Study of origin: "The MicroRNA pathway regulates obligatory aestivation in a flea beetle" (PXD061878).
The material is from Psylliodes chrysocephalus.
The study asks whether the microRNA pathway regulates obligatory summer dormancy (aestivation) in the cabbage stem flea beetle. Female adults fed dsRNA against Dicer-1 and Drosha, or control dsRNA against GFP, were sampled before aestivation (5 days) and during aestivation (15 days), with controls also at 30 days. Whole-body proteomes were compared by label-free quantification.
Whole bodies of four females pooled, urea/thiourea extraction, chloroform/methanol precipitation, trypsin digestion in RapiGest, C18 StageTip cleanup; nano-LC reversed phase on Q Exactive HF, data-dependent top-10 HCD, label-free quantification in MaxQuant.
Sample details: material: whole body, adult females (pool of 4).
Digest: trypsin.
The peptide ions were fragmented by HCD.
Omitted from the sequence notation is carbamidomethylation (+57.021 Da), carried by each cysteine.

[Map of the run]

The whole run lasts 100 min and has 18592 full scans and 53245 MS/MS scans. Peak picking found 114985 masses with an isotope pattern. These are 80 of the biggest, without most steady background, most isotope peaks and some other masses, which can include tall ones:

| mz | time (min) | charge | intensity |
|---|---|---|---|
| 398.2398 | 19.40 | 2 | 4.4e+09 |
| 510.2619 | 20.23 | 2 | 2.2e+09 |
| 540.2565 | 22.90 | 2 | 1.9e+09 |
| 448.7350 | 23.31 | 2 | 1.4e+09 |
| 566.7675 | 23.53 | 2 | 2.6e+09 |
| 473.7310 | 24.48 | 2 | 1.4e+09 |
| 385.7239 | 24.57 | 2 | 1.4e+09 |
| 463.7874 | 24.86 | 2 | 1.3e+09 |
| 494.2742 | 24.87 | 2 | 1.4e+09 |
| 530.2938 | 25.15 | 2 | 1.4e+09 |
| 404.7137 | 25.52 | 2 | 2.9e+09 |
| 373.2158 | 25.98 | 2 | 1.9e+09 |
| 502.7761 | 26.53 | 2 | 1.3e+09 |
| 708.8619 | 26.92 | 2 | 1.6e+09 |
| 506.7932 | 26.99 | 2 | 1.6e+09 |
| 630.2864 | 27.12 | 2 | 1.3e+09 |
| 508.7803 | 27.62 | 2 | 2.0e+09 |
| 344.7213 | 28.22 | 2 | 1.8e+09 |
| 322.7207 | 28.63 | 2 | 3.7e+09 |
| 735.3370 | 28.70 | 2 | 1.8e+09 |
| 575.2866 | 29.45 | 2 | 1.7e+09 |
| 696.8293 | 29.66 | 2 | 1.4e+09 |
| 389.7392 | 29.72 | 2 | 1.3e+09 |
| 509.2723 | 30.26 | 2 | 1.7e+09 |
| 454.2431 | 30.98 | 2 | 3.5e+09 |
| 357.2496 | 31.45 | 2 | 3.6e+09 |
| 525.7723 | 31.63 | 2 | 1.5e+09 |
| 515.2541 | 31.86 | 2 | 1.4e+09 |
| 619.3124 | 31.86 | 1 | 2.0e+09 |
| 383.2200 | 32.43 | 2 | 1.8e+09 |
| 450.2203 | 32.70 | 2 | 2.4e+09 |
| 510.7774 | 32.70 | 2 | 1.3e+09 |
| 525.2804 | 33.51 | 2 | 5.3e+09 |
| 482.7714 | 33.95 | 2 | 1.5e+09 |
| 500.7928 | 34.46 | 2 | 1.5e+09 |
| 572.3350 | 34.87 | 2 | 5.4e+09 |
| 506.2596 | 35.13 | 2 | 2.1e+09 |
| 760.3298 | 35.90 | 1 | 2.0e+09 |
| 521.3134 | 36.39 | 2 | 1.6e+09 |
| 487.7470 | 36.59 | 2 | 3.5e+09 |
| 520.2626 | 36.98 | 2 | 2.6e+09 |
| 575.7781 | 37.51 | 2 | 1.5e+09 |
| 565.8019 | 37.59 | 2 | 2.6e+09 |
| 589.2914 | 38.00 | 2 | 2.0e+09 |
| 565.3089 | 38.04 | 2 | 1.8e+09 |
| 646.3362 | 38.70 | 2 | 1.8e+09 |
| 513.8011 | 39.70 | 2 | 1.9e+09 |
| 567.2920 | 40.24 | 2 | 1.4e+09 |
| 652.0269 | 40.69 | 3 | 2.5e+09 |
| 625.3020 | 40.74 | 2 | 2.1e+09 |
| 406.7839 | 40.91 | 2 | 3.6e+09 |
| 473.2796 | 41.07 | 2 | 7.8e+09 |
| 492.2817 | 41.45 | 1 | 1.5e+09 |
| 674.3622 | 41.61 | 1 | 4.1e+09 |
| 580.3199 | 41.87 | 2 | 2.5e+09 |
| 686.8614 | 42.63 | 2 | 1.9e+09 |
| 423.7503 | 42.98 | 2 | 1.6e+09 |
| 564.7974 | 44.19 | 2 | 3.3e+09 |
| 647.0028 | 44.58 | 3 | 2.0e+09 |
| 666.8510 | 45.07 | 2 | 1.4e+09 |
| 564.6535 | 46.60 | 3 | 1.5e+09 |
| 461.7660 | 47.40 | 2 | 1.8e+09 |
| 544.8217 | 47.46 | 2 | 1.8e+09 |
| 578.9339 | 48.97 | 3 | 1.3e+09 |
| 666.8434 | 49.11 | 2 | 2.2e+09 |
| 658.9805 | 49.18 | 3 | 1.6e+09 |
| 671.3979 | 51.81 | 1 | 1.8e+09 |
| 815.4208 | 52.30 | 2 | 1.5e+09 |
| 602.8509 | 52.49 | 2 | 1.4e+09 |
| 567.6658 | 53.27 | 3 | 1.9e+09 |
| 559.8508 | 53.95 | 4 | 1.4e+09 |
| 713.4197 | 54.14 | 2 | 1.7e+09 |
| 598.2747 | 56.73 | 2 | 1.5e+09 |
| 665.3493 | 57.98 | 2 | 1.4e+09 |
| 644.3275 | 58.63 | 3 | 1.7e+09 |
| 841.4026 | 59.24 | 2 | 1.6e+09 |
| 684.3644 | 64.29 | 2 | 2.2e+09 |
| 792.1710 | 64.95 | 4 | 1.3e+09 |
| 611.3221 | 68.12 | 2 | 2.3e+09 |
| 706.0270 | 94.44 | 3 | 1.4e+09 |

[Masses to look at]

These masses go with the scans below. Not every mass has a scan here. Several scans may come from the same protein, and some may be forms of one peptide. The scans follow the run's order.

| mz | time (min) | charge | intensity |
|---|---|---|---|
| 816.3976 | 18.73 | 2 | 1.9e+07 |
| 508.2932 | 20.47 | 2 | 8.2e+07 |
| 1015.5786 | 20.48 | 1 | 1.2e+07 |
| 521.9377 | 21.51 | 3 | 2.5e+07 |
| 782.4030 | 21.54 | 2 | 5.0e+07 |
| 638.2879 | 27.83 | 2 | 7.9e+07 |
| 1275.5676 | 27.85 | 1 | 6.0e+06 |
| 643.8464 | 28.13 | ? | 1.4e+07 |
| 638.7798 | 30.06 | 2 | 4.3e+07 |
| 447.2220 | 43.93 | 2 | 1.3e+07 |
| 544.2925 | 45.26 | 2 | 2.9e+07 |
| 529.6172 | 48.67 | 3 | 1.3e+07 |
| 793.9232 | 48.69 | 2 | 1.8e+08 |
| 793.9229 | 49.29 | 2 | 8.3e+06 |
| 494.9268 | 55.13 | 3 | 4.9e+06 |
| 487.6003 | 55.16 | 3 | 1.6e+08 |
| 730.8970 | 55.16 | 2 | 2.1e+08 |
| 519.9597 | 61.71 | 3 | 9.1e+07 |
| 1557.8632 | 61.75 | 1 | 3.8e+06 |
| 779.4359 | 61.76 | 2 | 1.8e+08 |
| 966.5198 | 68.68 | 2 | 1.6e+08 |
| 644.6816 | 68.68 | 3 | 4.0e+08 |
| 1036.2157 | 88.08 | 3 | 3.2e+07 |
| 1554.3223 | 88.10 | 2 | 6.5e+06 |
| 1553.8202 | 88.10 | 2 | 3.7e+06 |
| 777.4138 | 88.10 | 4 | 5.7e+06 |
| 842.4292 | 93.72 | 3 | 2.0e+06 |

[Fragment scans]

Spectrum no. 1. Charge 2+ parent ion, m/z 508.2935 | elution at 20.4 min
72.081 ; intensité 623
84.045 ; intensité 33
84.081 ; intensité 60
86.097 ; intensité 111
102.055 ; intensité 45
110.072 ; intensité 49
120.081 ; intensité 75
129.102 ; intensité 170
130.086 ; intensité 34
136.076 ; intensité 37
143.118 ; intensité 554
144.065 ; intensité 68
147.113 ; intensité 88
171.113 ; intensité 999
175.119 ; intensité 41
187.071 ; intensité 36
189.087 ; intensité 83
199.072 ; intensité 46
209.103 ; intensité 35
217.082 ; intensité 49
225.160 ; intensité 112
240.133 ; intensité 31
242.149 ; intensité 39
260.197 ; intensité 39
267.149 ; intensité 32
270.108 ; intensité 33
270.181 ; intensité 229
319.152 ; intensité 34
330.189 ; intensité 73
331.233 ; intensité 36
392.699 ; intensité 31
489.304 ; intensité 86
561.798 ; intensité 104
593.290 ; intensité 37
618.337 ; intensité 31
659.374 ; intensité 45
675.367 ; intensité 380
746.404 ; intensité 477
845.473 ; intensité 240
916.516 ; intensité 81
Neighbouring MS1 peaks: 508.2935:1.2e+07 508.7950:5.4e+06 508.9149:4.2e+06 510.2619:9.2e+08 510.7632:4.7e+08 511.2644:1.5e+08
Labelled peaks: 147.113 [y1 +K], 260.197 [y2 +L], 331.233 [y3 +A], 489.304 [y5 +GT], 675.367 [y7 +GE], 746.404 [y8 +A], 845.473 [y9 +V], 916.516 [y10 +A], 171.113 [b2 +VA], 270.181 [b3 +V], 129.102 [y1-H2O], 130.086 [y1-NH3], 143.118 [a2], 187.071 [internal GE], 242.149 [internal AVA], 72.081 [imm. V], 84.045 [imm. E-H2O], 84.081 [imm. K-NH3], 86.097 [imm. L/I], 102.055 [imm. E]
Peptide candidates:
1) VAVAGEGTALK | 0.99
Protein: Cytochrome b-c1 complex subunit 2, mitochondrial (PSYICH_LOCUS1411, A0A9P0G6Y1)

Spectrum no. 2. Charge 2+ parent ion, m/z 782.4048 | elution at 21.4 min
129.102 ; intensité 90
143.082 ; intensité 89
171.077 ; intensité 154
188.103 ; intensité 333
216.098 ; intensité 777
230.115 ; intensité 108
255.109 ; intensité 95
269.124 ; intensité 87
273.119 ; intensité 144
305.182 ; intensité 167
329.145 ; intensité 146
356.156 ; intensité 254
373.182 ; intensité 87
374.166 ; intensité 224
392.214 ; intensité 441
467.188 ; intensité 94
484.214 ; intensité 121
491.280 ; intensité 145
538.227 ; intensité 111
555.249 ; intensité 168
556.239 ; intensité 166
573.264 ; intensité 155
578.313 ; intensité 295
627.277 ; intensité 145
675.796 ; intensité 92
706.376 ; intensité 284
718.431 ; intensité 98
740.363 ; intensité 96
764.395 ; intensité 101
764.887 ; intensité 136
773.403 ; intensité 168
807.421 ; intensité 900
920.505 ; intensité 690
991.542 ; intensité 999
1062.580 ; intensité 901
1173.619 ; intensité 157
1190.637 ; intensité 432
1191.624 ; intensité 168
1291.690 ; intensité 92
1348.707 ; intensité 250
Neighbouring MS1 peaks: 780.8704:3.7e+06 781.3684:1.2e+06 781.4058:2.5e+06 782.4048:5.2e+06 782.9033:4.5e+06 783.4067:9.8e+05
Labelled peaks: 305.182 [y3 +SAK], 392.214 [y4 +S], 491.280 [y5 +V], 578.313 [y6 +S], 706.376 [y7 +Q], 807.421 [y8 +T], 920.505 [y9 +L], 991.542 [y10 +A], 1062.580 [y11 +A], 1190.637 [y12 +Q], 1291.690 [y13 +T], 1348.707 [y14 +G], 216.098 [b2 +NT], 273.119 [b3 +G], 374.166 [b4 +T], 573.264 [b6 +QA], 129.102 [y1-H2O], 1173.619 [y12-NH3], 255.109 [b3-H2O], 356.156 [b4-H2O], 484.214 [b5-H2O], 555.249 [b6-H2O], 556.239 [b6-NH3], 627.277 [b7-NH3], 740.363 [b8-NH3], 188.103 [a2], 773.403 [precursor-H2O++], 143.082 [internal AA], 230.115 [internal TQ]
Peptide candidates:
1) NTGTQAALTQSVSSAK | 0.99
Protein: Cytochrome b-c1 complex subunit 2, mitochondrial (PSYICH_LOCUS1411, A0A9P0G6Y1)

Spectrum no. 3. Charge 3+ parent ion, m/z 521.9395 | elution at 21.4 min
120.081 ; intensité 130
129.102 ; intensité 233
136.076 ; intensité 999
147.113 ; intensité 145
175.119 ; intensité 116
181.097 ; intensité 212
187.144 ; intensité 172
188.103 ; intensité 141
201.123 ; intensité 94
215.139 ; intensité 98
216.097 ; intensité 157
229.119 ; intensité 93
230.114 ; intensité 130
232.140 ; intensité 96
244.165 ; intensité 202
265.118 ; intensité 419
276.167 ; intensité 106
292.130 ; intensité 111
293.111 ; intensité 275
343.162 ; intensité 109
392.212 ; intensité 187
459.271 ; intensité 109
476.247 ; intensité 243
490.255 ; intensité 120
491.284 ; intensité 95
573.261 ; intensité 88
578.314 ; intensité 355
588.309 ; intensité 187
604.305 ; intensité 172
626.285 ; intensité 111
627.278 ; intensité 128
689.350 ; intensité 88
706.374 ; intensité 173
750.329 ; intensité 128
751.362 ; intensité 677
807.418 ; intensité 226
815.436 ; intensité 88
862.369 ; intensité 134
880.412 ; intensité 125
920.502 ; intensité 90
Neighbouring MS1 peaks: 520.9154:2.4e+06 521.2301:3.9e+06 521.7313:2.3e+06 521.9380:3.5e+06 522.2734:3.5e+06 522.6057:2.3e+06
The same neutral mass as scan 2, in a different charge state and at about the same time. The peaks in common include that scan's b2, b6, y4, y5, y6, y7, y8 and y9.
Labelled peaks: 147.113 [y1 +K], 392.212 [y4 +SSA], 491.284 [y5 +V], 578.314 [y6 +S], 706.374 [y7 +Q], 807.418 [y8 +T], 920.502 [y9 +L], 216.097 [b2 +NT], 573.261 [b6], 129.102 [y1-H2O], 201.123 [y2-NH3], 689.350 [y7-NH3], 626.285 [b7-H2O], 627.278 [b7-NH3], 188.103 [a2]
Peptide candidates:
1) NTGTQAALTQSVSSAK | 0.99
Protein: Cytochrome b-c1 complex subunit 2, mitochondrial (PSYICH_LOCUS1411, A0A9P0G6Y1)

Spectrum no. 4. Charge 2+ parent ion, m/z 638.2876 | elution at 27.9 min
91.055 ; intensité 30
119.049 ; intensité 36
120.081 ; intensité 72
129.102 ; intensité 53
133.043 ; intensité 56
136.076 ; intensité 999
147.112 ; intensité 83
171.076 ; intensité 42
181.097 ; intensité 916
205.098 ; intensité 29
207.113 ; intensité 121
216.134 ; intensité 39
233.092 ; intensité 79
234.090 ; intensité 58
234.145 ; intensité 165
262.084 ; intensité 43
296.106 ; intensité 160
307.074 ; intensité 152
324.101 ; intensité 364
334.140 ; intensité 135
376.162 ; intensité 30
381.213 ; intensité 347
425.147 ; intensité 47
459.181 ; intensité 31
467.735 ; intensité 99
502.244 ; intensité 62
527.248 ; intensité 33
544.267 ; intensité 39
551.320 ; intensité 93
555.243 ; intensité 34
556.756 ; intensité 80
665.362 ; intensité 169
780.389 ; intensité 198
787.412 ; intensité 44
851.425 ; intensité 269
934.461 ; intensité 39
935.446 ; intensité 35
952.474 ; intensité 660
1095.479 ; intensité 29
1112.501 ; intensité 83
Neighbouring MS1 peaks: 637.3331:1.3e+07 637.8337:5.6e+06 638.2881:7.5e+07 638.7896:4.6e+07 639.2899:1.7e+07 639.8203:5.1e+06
Labelled peaks: 147.112 [y1 +K], 234.145 [y2 +S], 381.213 [y3 +F], 551.320 [y5 +GI], 665.362 [y6 +N], 780.389 [y7 +D], 851.425 [y8 +A], 952.474 [y9 +T], 1112.501 [y10 +C], 556.756 [y10++], 324.101 [b2 +YC], 425.147 [b3 +T], 129.102 [y1-H2O], 216.134 [y2-H2O], 934.461 [y9-H2O], 935.446 [y9-NH3], 467.735 [y9-H2O++], 1095.479 [y10-NH3], 296.106 [a2], 234.090 [internal CT-CO], 262.084 [internal CT], 120.081 [imm. F], 133.043 [imm. C(cam)], 136.076 [imm. Y]
Peptide candidates:
1) YCTADNGIFSK | 0.99
Protein: Cytochrome b-c1 complex subunit 2, mitochondrial (PSYICH_LOCUS1411, A0A9P0G6Y1)

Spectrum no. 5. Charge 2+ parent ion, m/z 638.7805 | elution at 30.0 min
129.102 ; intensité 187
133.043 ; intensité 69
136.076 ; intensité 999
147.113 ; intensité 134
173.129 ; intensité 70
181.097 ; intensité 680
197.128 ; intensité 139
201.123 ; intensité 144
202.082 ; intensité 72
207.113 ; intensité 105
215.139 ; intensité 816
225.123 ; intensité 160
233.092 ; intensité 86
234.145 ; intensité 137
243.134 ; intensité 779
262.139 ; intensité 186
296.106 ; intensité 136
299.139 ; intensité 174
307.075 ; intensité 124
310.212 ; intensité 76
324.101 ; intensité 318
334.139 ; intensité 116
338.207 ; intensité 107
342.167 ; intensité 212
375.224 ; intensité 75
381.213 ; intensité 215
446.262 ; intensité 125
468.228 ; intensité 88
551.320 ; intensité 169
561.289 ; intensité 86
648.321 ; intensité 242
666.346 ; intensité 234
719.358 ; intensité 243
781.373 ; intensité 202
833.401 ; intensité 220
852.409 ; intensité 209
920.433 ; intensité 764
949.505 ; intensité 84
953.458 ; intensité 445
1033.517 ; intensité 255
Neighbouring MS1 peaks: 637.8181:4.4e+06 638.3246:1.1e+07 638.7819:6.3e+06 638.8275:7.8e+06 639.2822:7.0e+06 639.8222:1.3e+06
Relative to scan 4, the neutral mass is about 0.99 Da heavier. The peaks in common include scan 4's b2, y1, y2, y3 and y5. Moved by the same mass: that scan's y6 to 666.346, y7 to 781.373, y8 to 852.409, y9 to 953.458.
Labelled peaks: 147.113 [y1 +K], 234.145 [y2 +S], 381.213 [y3 +F], 551.320 [y5 +GI], 666.346 [y6 +N(+0.98)], 781.373 [y7 +D], 852.409 [y8 +A], 953.458 [y9 +T], 324.101 [b2 +YC], 129.102 [y1-H2O], 468.228 [y9-H2O++], 296.106 [a2], 133.043 [imm. C(cam)], 136.076 [imm. Y]
Peptide candidates:
1) YCTADN(+0.98)GIFSK | 0.99
Protein: Cytochrome b-c1 complex subunit 2, mitochondrial (PSYICH_LOCUS1411, A0A9P0G6Y1)

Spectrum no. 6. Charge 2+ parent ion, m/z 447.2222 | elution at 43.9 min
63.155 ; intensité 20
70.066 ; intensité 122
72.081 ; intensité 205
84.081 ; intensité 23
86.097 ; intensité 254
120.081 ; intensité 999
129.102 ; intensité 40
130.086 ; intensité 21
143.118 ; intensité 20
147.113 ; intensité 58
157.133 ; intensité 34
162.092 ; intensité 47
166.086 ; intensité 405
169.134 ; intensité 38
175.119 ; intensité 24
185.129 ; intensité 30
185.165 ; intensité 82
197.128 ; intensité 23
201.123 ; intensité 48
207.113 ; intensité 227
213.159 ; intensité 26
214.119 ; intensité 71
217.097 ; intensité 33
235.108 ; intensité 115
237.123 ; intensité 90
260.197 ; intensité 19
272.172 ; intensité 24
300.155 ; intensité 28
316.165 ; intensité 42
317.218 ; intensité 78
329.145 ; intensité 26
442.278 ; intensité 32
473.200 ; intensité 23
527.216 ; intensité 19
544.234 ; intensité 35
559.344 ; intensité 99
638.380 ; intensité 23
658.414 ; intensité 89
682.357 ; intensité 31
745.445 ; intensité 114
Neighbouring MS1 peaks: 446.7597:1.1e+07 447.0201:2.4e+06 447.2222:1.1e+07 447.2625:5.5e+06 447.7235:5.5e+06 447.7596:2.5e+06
Labelled peaks: 166.086 [y1 +F], 237.123 [y2 +A], 473.200 [b4], 544.234 [b5 +A], 527.216 [b5-NH3], 316.165 [a3], 157.133 [internal AL-CO], 185.129 [internal AL], 329.145 [internal QEA], 86.097 [imm. L/I], 120.081 [imm. F]
Peptide candidates:
1) NTQEALAF | 0.95
Protein: Cytochrome b-c1 complex subunit 2, mitochondrial (PSYICH_LOCUS1411, A0A9P0G6Y1)

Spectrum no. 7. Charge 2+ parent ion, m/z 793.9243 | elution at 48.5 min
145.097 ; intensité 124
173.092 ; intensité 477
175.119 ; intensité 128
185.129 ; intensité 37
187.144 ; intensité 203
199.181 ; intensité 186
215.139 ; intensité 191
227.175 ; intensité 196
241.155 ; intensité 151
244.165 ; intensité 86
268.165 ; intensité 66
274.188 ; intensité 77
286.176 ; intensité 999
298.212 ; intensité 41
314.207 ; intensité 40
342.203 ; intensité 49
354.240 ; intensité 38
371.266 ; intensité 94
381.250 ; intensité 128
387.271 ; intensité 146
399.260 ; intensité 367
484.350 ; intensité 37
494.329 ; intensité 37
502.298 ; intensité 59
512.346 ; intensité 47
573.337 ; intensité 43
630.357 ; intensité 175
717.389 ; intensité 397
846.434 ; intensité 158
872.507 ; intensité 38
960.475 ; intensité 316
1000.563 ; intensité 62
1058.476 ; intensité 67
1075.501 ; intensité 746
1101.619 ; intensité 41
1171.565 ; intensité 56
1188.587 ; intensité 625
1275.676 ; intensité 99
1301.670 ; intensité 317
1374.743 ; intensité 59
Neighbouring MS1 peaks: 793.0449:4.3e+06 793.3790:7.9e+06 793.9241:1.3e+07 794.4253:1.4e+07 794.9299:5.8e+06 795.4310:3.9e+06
Labelled peaks: 175.119 [y1 +R], 274.188 [y2 +V], 387.271 [y3 +I], 502.298 [y4 +D], 573.337 [y5 +A], 630.357 [y6 +G], 717.389 [y7 +S], 846.434 [y8 +E], 960.475 [y9 +N], 1075.501 [y10 +D], 1188.587 [y11 +L], 1301.670 [y12 +L], 173.092 [b2 +TA], 286.176 [b3 +I], 399.260 [b4 +L], 512.346 [b5 +L], 1058.476 [y10-NH3], 1171.565 [y11-NH3], 268.165 [b3-H2O], 381.250 [b4-H2O], 494.329 [b5-H2O], 145.097 [a2], 371.266 [a4], 484.350 [a5], 185.129 [internal AI], 199.181 [internal IL-CO], 227.175 [internal IL], 298.212 [internal AIL], 342.203 [internal LLD]
Peptide candidates:
1) TAILLDNESGADIVR | 0.99
Protein: Cytochrome b-c1 complex subunit 2, mitochondrial (PSYICH_LOCUS1411, A0A9P0G6Y1)

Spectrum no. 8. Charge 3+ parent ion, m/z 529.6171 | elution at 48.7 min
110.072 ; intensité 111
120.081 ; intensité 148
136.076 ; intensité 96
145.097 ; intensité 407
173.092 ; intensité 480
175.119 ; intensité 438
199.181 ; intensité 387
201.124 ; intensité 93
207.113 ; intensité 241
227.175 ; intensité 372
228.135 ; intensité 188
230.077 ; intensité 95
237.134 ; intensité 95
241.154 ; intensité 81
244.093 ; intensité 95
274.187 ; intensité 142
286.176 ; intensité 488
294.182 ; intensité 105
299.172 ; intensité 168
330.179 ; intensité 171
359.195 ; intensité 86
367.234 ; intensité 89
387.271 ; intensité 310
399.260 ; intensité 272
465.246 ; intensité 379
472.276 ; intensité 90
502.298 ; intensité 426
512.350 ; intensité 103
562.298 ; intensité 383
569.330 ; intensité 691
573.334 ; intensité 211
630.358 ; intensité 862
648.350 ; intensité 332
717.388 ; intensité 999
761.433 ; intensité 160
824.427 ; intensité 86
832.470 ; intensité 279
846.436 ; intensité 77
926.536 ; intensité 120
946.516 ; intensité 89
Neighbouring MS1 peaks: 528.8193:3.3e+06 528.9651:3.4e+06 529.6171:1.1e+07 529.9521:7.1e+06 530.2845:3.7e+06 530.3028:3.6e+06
The same neutral mass as scan 7, at another charge and at about the same time. The peaks in common include scan 7's y1, y2, y3, y4, y5, y6, y7 and y8.
Labelled peaks: 175.119 [y1 +R], 274.187 [y2 +V], 387.271 [y3 +I], 502.298 [y4 +D], 573.334 [y5 +A], 630.358 [y6 +G], 717.388 [y7 +S], 359.195 [y7++], 846.436 [y8 +E], 173.092 [b2 +TA], 286.176 [b3 +I], 399.260 [b4 +L], 145.097 [a2], 199.181 [internal IL-CO], 227.175 [internal IL], 230.077 [internal DN], 244.093 [internal NE]
Peptide candidates:
1) TAILLDNESGADIVR | 0.99
Protein: Cytochrome b-c1 complex subunit 2, mitochondrial (PSYICH_LOCUS1411, A0A9P0G6Y1)

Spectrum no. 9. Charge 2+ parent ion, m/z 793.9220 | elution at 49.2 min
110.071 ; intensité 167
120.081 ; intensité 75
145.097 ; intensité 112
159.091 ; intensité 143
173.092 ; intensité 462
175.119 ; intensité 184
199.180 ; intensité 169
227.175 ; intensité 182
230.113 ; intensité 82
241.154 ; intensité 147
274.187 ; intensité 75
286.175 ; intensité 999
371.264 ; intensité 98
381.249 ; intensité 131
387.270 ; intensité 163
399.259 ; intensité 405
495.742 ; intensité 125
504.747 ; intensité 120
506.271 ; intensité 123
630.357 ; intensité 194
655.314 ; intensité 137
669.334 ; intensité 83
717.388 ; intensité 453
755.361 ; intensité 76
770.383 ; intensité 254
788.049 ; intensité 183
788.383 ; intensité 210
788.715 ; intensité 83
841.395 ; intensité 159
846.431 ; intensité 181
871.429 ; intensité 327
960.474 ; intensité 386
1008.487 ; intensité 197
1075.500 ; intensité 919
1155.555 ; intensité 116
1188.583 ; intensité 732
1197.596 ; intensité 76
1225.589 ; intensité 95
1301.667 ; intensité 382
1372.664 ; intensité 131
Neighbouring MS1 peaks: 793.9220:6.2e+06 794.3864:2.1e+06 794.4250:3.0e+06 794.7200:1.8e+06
Same neutral mass as scan 8, in a different charge state and at about the same time. The peaks in common include scan 8's b3, b4, y1, y2, y3, y6, y7 and y8.
Labelled peaks: 175.119 [y1 +R], 274.187 [y2 +V], 387.270 [y3 +I], 630.357 [y6 +GAD], 717.388 [y7 +S], 846.431 [y8 +E], 960.474 [y9 +N], 1075.500 [y10 +D], 1188.583 [y11 +L], 1301.667 [y12 +L], 173.092 [b2 +TA], 286.175 [b3 +I], 399.259 [b4 +L], 381.249 [b4-H2O], 145.097 [a2], 371.264 [a4], 199.180 [internal IL-CO], 227.175 [internal IL]
Peptide candidates:
1) TAILLDNESGADIVR | 0.99
Protein: Cytochrome b-c1 complex subunit 2, mitochondrial (PSYICH_LOCUS1411, A0A9P0G6Y1)

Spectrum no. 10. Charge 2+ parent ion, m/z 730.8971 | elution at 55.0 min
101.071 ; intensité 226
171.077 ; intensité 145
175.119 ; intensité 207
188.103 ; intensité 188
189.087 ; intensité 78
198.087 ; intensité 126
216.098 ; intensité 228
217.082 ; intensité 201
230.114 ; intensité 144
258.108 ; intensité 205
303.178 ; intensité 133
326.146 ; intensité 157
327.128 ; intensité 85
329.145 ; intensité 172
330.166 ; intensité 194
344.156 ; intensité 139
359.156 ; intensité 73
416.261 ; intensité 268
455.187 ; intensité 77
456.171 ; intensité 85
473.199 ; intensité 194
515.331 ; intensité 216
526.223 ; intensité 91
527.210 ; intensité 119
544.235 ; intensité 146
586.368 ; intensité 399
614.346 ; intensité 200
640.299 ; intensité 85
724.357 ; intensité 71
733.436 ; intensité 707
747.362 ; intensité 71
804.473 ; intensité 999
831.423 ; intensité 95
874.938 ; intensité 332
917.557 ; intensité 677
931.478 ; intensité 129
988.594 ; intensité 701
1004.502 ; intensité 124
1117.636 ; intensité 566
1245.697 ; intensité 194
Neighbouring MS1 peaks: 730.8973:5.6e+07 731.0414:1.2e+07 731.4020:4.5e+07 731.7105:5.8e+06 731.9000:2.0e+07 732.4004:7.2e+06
Against scan 6, this peptide measures about 567.35 Da heavier. Recurring here: scan 6's b4 and b5. Moved by the same mass: scan 6's y1 to 733.436 (y6 here), y2 to 804.473 (y7 here).
Labelled peaks: 175.119 [y1 +R], 303.178 [y2 +Q], 416.261 [y3 +L], 515.331 [y4 +V], 586.368 [y5 +A], 733.436 [y6 +F], 804.473 [y7 +A], 917.557 [y8 +L], 988.594 [y9 +A], 1117.636 [y10 +E], 1245.697 [y11 +Q], 216.098 [b2 +NT], 344.156 [b3 +Q], 473.199 [b4 +E], 544.235 [b5 +A], 614.346 [y11-H2O++], 198.087 [b2-H2O], 326.146 [b3-H2O], 327.128 [b3-NH3], 455.187 [b4-H2O], 456.171 [b4-NH3], 526.223 [b5-H2O], 527.210 [b5-NH3], 640.299 [b6-NH3], 188.103 [a2], 230.114 [internal TQ], 258.108 [internal QE], 329.145 [internal QEA], 359.156 [internal TQE], 101.071 [imm. Q]
Peptide candidates:
1) NTQEALAFAVLQR | 0.99
Protein: Cytochrome b-c1 complex subunit 2, mitochondrial (PSYICH_LOCUS1411, A0A9P0G6Y1)

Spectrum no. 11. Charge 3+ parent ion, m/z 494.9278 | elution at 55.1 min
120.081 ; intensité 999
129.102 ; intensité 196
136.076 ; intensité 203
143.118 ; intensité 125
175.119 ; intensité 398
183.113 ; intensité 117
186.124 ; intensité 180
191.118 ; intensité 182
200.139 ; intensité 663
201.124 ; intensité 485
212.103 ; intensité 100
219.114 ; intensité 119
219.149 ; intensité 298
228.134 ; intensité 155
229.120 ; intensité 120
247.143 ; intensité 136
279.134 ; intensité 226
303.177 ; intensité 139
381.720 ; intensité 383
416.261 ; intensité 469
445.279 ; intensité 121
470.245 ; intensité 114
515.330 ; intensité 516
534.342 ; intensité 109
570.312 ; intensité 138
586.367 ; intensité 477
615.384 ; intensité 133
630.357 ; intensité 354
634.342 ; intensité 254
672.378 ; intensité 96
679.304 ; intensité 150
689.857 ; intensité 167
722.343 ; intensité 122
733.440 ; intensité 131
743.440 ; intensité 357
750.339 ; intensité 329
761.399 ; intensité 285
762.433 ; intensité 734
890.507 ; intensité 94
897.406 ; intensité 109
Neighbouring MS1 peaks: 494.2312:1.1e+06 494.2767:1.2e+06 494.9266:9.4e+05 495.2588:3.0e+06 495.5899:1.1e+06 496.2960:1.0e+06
Against scan 10, this peptide measures about 21.98 Da heavier. Recurring here: that scan's y1, y2, y3, y4, y5 and y6.
Labelled peaks: 175.119 [y1 +R], 303.177 [y2 +Q], 416.261 [y3 +L], 515.330 [y4 +V], 586.367 [y5 +A], 733.440 [y6 +F], 570.312 [y10++], 634.342 [y11++ +Q], 679.304 [b6], 750.339 [b7 +A], 897.406 [b8 +F], 722.343 [a7], 120.081 [imm. F]
Peptide candidates:
1) NTQEALAFAVLQR with a sodium ion in place of a proton (+21.982 Da); the site is not settled | 0.90
Protein: Cytochrome b-c1 complex subunit 2, mitochondrial (PSYICH_LOCUS1411, A0A9P0G6Y1)

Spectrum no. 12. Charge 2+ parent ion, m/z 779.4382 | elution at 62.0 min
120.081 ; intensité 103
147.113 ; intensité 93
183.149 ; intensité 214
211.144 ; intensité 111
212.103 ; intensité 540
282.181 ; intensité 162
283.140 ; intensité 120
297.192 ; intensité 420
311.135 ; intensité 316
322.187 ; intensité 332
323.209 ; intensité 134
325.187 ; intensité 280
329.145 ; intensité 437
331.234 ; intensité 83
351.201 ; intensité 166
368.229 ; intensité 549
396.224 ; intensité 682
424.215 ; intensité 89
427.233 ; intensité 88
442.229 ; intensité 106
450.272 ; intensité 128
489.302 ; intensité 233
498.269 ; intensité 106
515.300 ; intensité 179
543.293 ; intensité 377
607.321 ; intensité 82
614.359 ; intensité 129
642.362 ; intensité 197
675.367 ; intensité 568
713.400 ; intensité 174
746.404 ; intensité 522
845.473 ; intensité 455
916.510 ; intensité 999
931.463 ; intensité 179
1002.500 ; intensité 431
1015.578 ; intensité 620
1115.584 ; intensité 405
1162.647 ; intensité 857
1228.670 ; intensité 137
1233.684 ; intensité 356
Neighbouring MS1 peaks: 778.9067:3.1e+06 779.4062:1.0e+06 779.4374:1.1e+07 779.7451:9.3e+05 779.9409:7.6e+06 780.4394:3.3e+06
Compared with scan 1, this peptide measures about 542.29 Da heavier. Recurring here: that scan's y1, y3, y5, y7, y8, y9 and y10. Moved by the same mass: that scan's b2 to 713.400 (b8 here).
Labelled peaks: 147.113 [y1 +K], 331.234 [y3 +AL], 489.302 [y5 +GT], 675.367 [y7 +GE], 746.404 [y8 +A], 845.473 [y9 +V], 916.510 [y10 +A], 1015.578 [y11 +V], 1162.647 [y12 +F], 1233.684 [y13 +A], 212.103 [b3 +GGP], 325.187 [b4 +L], 396.224 [b5 +A], 543.293 [b6 +F], 642.362 [b7 +V], 713.400 [b8 +A], 297.192 [a4], 368.229 [a5], 515.300 [a6], 183.149 [internal PL-CO], 211.144 [internal PL], 282.181 [internal PLA], 120.081 [imm. F]
Peptide candidates:
1) GGPLAFVAVAGEGTALK | 0.99
Protein: Cytochrome b-c1 complex subunit 2, mitochondrial (PSYICH_LOCUS1411, A0A9P0G6Y1)

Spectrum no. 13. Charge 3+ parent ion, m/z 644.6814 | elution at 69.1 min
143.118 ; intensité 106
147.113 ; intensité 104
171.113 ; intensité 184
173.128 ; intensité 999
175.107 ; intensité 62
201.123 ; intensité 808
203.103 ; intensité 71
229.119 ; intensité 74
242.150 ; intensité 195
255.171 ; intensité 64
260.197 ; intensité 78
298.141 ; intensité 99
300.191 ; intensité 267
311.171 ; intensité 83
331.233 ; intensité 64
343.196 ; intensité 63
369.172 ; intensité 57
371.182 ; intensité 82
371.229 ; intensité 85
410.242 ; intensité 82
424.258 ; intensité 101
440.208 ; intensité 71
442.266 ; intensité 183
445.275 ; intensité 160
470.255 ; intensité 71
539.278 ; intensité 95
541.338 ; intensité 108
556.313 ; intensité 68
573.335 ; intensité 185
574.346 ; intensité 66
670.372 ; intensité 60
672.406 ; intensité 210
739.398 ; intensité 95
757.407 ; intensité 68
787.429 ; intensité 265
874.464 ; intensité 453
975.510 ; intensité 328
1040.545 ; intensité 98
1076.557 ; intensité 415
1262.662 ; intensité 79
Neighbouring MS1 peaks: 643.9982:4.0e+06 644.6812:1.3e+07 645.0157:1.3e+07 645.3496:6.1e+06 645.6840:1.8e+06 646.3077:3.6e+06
Labelled peaks: 147.113 [y1 +K], 260.197 [y2 +L], 331.233 [y3 +A], 445.275 [y4 +N], 573.335 [y5 +Q], 672.406 [y6 +V], 787.429 [y7 +D], 874.464 [y8 +S], 975.510 [y9 +T], 1076.557 [y10 +T], 1262.662 [y12 +SV], 201.123 [b2 +SL], 300.191 [b3 +V], 371.229 [b4 +A], 442.266 [b5 +A], 541.338 [b6 +V], 670.372 [b7 +E], 757.407 [b8 +S], 556.313 [y5-NH3], 424.258 [b5-H2O], 739.398 [b8-H2O], 173.128 [a2], 143.118 [internal VA-CO], 171.113 [internal VA], 175.107 [internal TT-CO], 203.103 [internal TT], 229.119 [internal VE], 242.150 [internal VAA]
Peptide candidates:
1) SLVAAVESVTTSDVQNALK | 0.99
Protein: Cytochrome b-c1 complex subunit 2, mitochondrial (PSYICH_LOCUS1411, A0A9P0G6Y1)

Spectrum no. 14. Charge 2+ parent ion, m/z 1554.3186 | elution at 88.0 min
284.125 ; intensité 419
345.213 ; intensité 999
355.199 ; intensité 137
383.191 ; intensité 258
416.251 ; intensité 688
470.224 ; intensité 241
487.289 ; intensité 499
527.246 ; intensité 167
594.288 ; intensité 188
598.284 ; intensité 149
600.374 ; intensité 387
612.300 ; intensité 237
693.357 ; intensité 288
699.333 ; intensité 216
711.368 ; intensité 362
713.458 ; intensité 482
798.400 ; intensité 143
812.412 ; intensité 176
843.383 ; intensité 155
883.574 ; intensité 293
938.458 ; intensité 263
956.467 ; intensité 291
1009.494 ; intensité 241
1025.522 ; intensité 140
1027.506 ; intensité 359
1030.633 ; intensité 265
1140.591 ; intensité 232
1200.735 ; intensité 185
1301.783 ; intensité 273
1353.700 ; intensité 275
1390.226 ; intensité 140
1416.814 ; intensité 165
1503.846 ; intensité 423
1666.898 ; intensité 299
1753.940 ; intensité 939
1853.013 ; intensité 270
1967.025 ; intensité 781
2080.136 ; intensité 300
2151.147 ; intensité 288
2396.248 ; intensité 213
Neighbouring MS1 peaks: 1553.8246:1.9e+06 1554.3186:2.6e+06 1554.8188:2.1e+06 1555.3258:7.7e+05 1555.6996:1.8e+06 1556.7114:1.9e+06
Labelled peaks: 345.213 [y3 +PTK], 416.251 [y4 +A], 487.289 [y5 +A], 600.374 [y6 +L], 713.458 [y7 +L], 1030.633 [y10 +FGI], 1200.735 [y12 +GL], 1301.783 [y13 +T], 1416.814 [y14 +D], 1503.846 [y15 +S], 1666.898 [y16 +Y], 1753.940 [y17 +S], 1853.013 [y18 +V], 2080.136 [y20 +IN], 612.300 [b7], 711.368 [b8 +V], 798.400 [b9 +S], 956.467 [b11 +SA], 1027.506 [b12 +A], 1140.591 [b13 +I], 1353.700 [b15 +NV], 594.288 [b7-H2O], 693.357 [b8-H2O], 938.458 [b11-H2O], 1009.494 [b12-H2O], 284.125 [internal PAD], 355.199 [internal IGSP], 383.191 [internal PADV], 470.224 [internal PADVS]
Peptide candidates:
1) AIGSPADVSSAAINVSYSDTGLFGILLAAPTK picked at isotope +1 | 0.99
Protein: Cytochrome b-c1 complex subunit 2, mitochondrial (PSYICH_LOCUS1411, A0A9P0G6Y1)

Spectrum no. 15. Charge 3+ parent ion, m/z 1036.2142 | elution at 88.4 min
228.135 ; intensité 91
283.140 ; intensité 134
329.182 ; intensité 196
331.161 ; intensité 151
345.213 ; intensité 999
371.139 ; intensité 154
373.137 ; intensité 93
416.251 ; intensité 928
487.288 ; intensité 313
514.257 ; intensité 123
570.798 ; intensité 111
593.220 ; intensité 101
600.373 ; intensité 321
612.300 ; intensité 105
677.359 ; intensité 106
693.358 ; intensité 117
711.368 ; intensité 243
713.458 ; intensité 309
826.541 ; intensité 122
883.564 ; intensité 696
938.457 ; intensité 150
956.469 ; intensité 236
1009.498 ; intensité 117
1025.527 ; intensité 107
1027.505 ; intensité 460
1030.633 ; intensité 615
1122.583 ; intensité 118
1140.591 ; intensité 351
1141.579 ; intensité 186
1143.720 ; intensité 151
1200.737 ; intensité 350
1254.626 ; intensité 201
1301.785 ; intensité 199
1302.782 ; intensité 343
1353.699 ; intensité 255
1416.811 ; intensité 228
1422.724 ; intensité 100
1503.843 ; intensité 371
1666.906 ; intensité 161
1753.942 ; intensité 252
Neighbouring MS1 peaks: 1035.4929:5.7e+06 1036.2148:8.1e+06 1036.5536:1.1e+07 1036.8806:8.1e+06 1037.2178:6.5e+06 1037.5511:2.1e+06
Labelled peaks: 345.213 [y3 +PTK], 416.251 [y4 +A], 487.288 [y5 +A], 600.373 [y6 +L], 713.458 [y7 +L], 826.541 [y8 +I], 883.564 [y9 +G], 1030.633 [y10 +F], 1143.720 [y11 +L], 1200.737 [y12 +G], 1301.785 [y13 +T], 1416.811 [y14 +D], 1503.843 [y15 +S], 1666.906 [y16 +Y], 1753.942 [y17 +S], 329.182 [b4], 612.300 [b7 +PAD], 711.368 [b8 +V], 956.469 [b11 +SSA], 1027.505 [b12 +A], 1140.591 [b13 +I], 1254.626 [b14 +N], 1353.699 [b15 +V], 693.358 [b8-H2O], 938.457 [b11-H2O], 1009.498 [b12-H2O], 1122.583 [b13-H2O], 1422.724 [b16-H2O], 228.135 [internal IN]
Peptide candidates:
1) AIGSPADVSSAAINVSYSDTGLFGILLAAPTK | 0.99
Protein: Cytochrome b-c1 complex subunit 2, mitochondrial (PSYICH_LOCUS1411, A0A9P0G6Y1)

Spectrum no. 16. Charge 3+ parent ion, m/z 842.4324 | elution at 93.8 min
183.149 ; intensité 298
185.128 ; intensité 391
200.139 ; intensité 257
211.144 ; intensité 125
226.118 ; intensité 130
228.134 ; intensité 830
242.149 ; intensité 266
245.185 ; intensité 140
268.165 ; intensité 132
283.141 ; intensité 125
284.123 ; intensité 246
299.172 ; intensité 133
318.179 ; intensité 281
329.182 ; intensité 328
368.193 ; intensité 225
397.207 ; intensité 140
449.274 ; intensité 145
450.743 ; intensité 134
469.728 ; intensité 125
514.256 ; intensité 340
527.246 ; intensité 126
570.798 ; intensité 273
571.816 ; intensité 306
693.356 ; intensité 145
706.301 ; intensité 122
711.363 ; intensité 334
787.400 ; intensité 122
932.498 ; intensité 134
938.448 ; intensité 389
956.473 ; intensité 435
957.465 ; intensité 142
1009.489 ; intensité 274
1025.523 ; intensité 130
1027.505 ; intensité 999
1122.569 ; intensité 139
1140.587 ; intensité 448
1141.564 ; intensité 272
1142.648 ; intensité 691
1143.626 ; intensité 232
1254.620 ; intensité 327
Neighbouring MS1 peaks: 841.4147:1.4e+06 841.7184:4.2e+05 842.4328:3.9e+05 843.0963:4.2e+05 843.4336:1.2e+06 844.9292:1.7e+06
Against scan 15, the neutral mass is about 581.35 Da lighter. Shared peaks include that scan's b4, b8, b11, b12, b13 and b14.
Labelled peaks: 245.185 [y2 +IL], 449.274 [y4 +FG], 185.128 [b2 +AI], 242.149 [b3 +G], 329.182 [b4 +S], 711.363 [b8], 956.473 [b11 +SSA], 1027.505 [b12 +A], 1140.587 [b13 +I], 1254.620 [b14 +N], 693.356 [b8-H2O], 938.448 [b11-H2O], 1009.489 [b12-H2O], 1122.569 [b13-H2O], 200.139 [internal IN-CO], 228.134 [internal IN], 284.123 [internal PAD], 299.172 [internal AIN], 318.179 [internal GLF]
Peptide candidates:
1) AIGSPADVSSAAINVSYSDTGLFGIL | 0.90
Protein: Cytochrome b-c1 complex subunit 2, mitochondrial (PSYICH_LOCUS1411, A0A9P0G6Y1)

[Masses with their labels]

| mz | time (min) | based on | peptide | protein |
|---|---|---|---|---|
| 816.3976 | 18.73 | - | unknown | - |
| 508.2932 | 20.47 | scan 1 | VAVAGEGTALK | Cytochrome b-c1 complex subunit 2, mitochondrial (A0A9P0G6Y1) |
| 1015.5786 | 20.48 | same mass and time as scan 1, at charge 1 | VAVAGEGTALK | Cytochrome b-c1 complex subunit 2, mitochondrial (A0A9P0G6Y1) |
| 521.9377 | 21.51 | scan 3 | NTGTQAALTQSVSSAK | Cytochrome b-c1 complex subunit 2, mitochondrial (A0A9P0G6Y1) |
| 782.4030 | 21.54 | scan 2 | NTGTQAALTQSVSSAK | Cytochrome b-c1 complex subunit 2, mitochondrial (A0A9P0G6Y1) |
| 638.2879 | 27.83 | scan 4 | YCTADNGIFSK | Cytochrome b-c1 complex subunit 2, mitochondrial (A0A9P0G6Y1) |
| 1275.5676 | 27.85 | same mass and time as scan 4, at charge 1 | YCTADNGIFSK | Cytochrome b-c1 complex subunit 2, mitochondrial (A0A9P0G6Y1) |
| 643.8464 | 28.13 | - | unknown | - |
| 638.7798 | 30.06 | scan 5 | YCTADN(+0.98)GIFSK | Cytochrome b-c1 complex subunit 2, mitochondrial (A0A9P0G6Y1) |
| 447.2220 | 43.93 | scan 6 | NTQEALAF | Cytochrome b-c1 complex subunit 2, mitochondrial (A0A9P0G6Y1) |
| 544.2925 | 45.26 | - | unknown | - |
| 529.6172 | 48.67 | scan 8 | TAILLDNESGADIVR | Cytochrome b-c1 complex subunit 2, mitochondrial (A0A9P0G6Y1) |
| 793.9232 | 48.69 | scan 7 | TAILLDNESGADIVR | Cytochrome b-c1 complex subunit 2, mitochondrial (A0A9P0G6Y1) |
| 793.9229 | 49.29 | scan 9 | TAILLDNESGADIVR | Cytochrome b-c1 complex subunit 2, mitochondrial (A0A9P0G6Y1) |
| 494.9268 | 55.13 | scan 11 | NTQEALAFAVLQR and a sodium ion in place of a proton (+21.982 Da), position not fixed by the fragments | Cytochrome b-c1 complex subunit 2, mitochondrial (A0A9P0G6Y1) |
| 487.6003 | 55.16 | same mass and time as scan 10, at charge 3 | NTQEALAFAVLQR | Cytochrome b-c1 complex subunit 2, mitochondrial (A0A9P0G6Y1) |
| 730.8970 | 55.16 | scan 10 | NTQEALAFAVLQR | Cytochrome b-c1 complex subunit 2, mitochondrial (A0A9P0G6Y1) |
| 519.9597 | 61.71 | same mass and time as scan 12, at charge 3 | GGPLAFVAVAGEGTALK | Cytochrome b-c1 complex subunit 2, mitochondrial (A0A9P0G6Y1) |
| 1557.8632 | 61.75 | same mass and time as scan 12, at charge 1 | GGPLAFVAVAGEGTALK | Cytochrome b-c1 complex subunit 2, mitochondrial (A0A9P0G6Y1) |
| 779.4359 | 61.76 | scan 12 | GGPLAFVAVAGEGTALK | Cytochrome b-c1 complex subunit 2, mitochondrial (A0A9P0G6Y1) |
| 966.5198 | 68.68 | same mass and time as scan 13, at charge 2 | SLVAAVESVTTSDVQNALK | Cytochrome b-c1 complex subunit 2, mitochondrial (A0A9P0G6Y1) |
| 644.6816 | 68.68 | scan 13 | SLVAAVESVTTSDVQNALK | Cytochrome b-c1 complex subunit 2, mitochondrial (A0A9P0G6Y1) |
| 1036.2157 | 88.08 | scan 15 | AIGSPADVSSAAINVSYSDTGLFGILLAAPTK | Cytochrome b-c1 complex subunit 2, mitochondrial (A0A9P0G6Y1) |
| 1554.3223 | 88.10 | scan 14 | AIGSPADVSSAAINVSYSDTGLFGILLAAPTK picked at isotope +1 | Cytochrome b-c1 complex subunit 2, mitochondrial (A0A9P0G6Y1) |
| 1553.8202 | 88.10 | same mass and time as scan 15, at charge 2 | AIGSPADVSSAAINVSYSDTGLFGILLAAPTK | Cytochrome b-c1 complex subunit 2, mitochondrial (A0A9P0G6Y1) |
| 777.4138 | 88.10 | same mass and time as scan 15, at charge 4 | AIGSPADVSSAAINVSYSDTGLFGILLAAPTK | Cytochrome b-c1 complex subunit 2, mitochondrial (A0A9P0G6Y1) |
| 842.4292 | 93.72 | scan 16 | AIGSPADVSSAAINVSYSDTGLFGIL | Cytochrome b-c1 complex subunit 2, mitochondrial (A0A9P0G6Y1) |

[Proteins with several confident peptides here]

- Scans 1, 2, 3, 4, 5, 6, 7, 8, 9, 10, 11, 12, 13, 14, 15 and 16: 10 peptides of Cytochrome b-c1 complex subunit 2, mitochondrial (PSYICH_LOCUS1411, A0A9P0G6Y1). These scans cover residues 256-285, 295-337 and 369-418 of its 442 residues.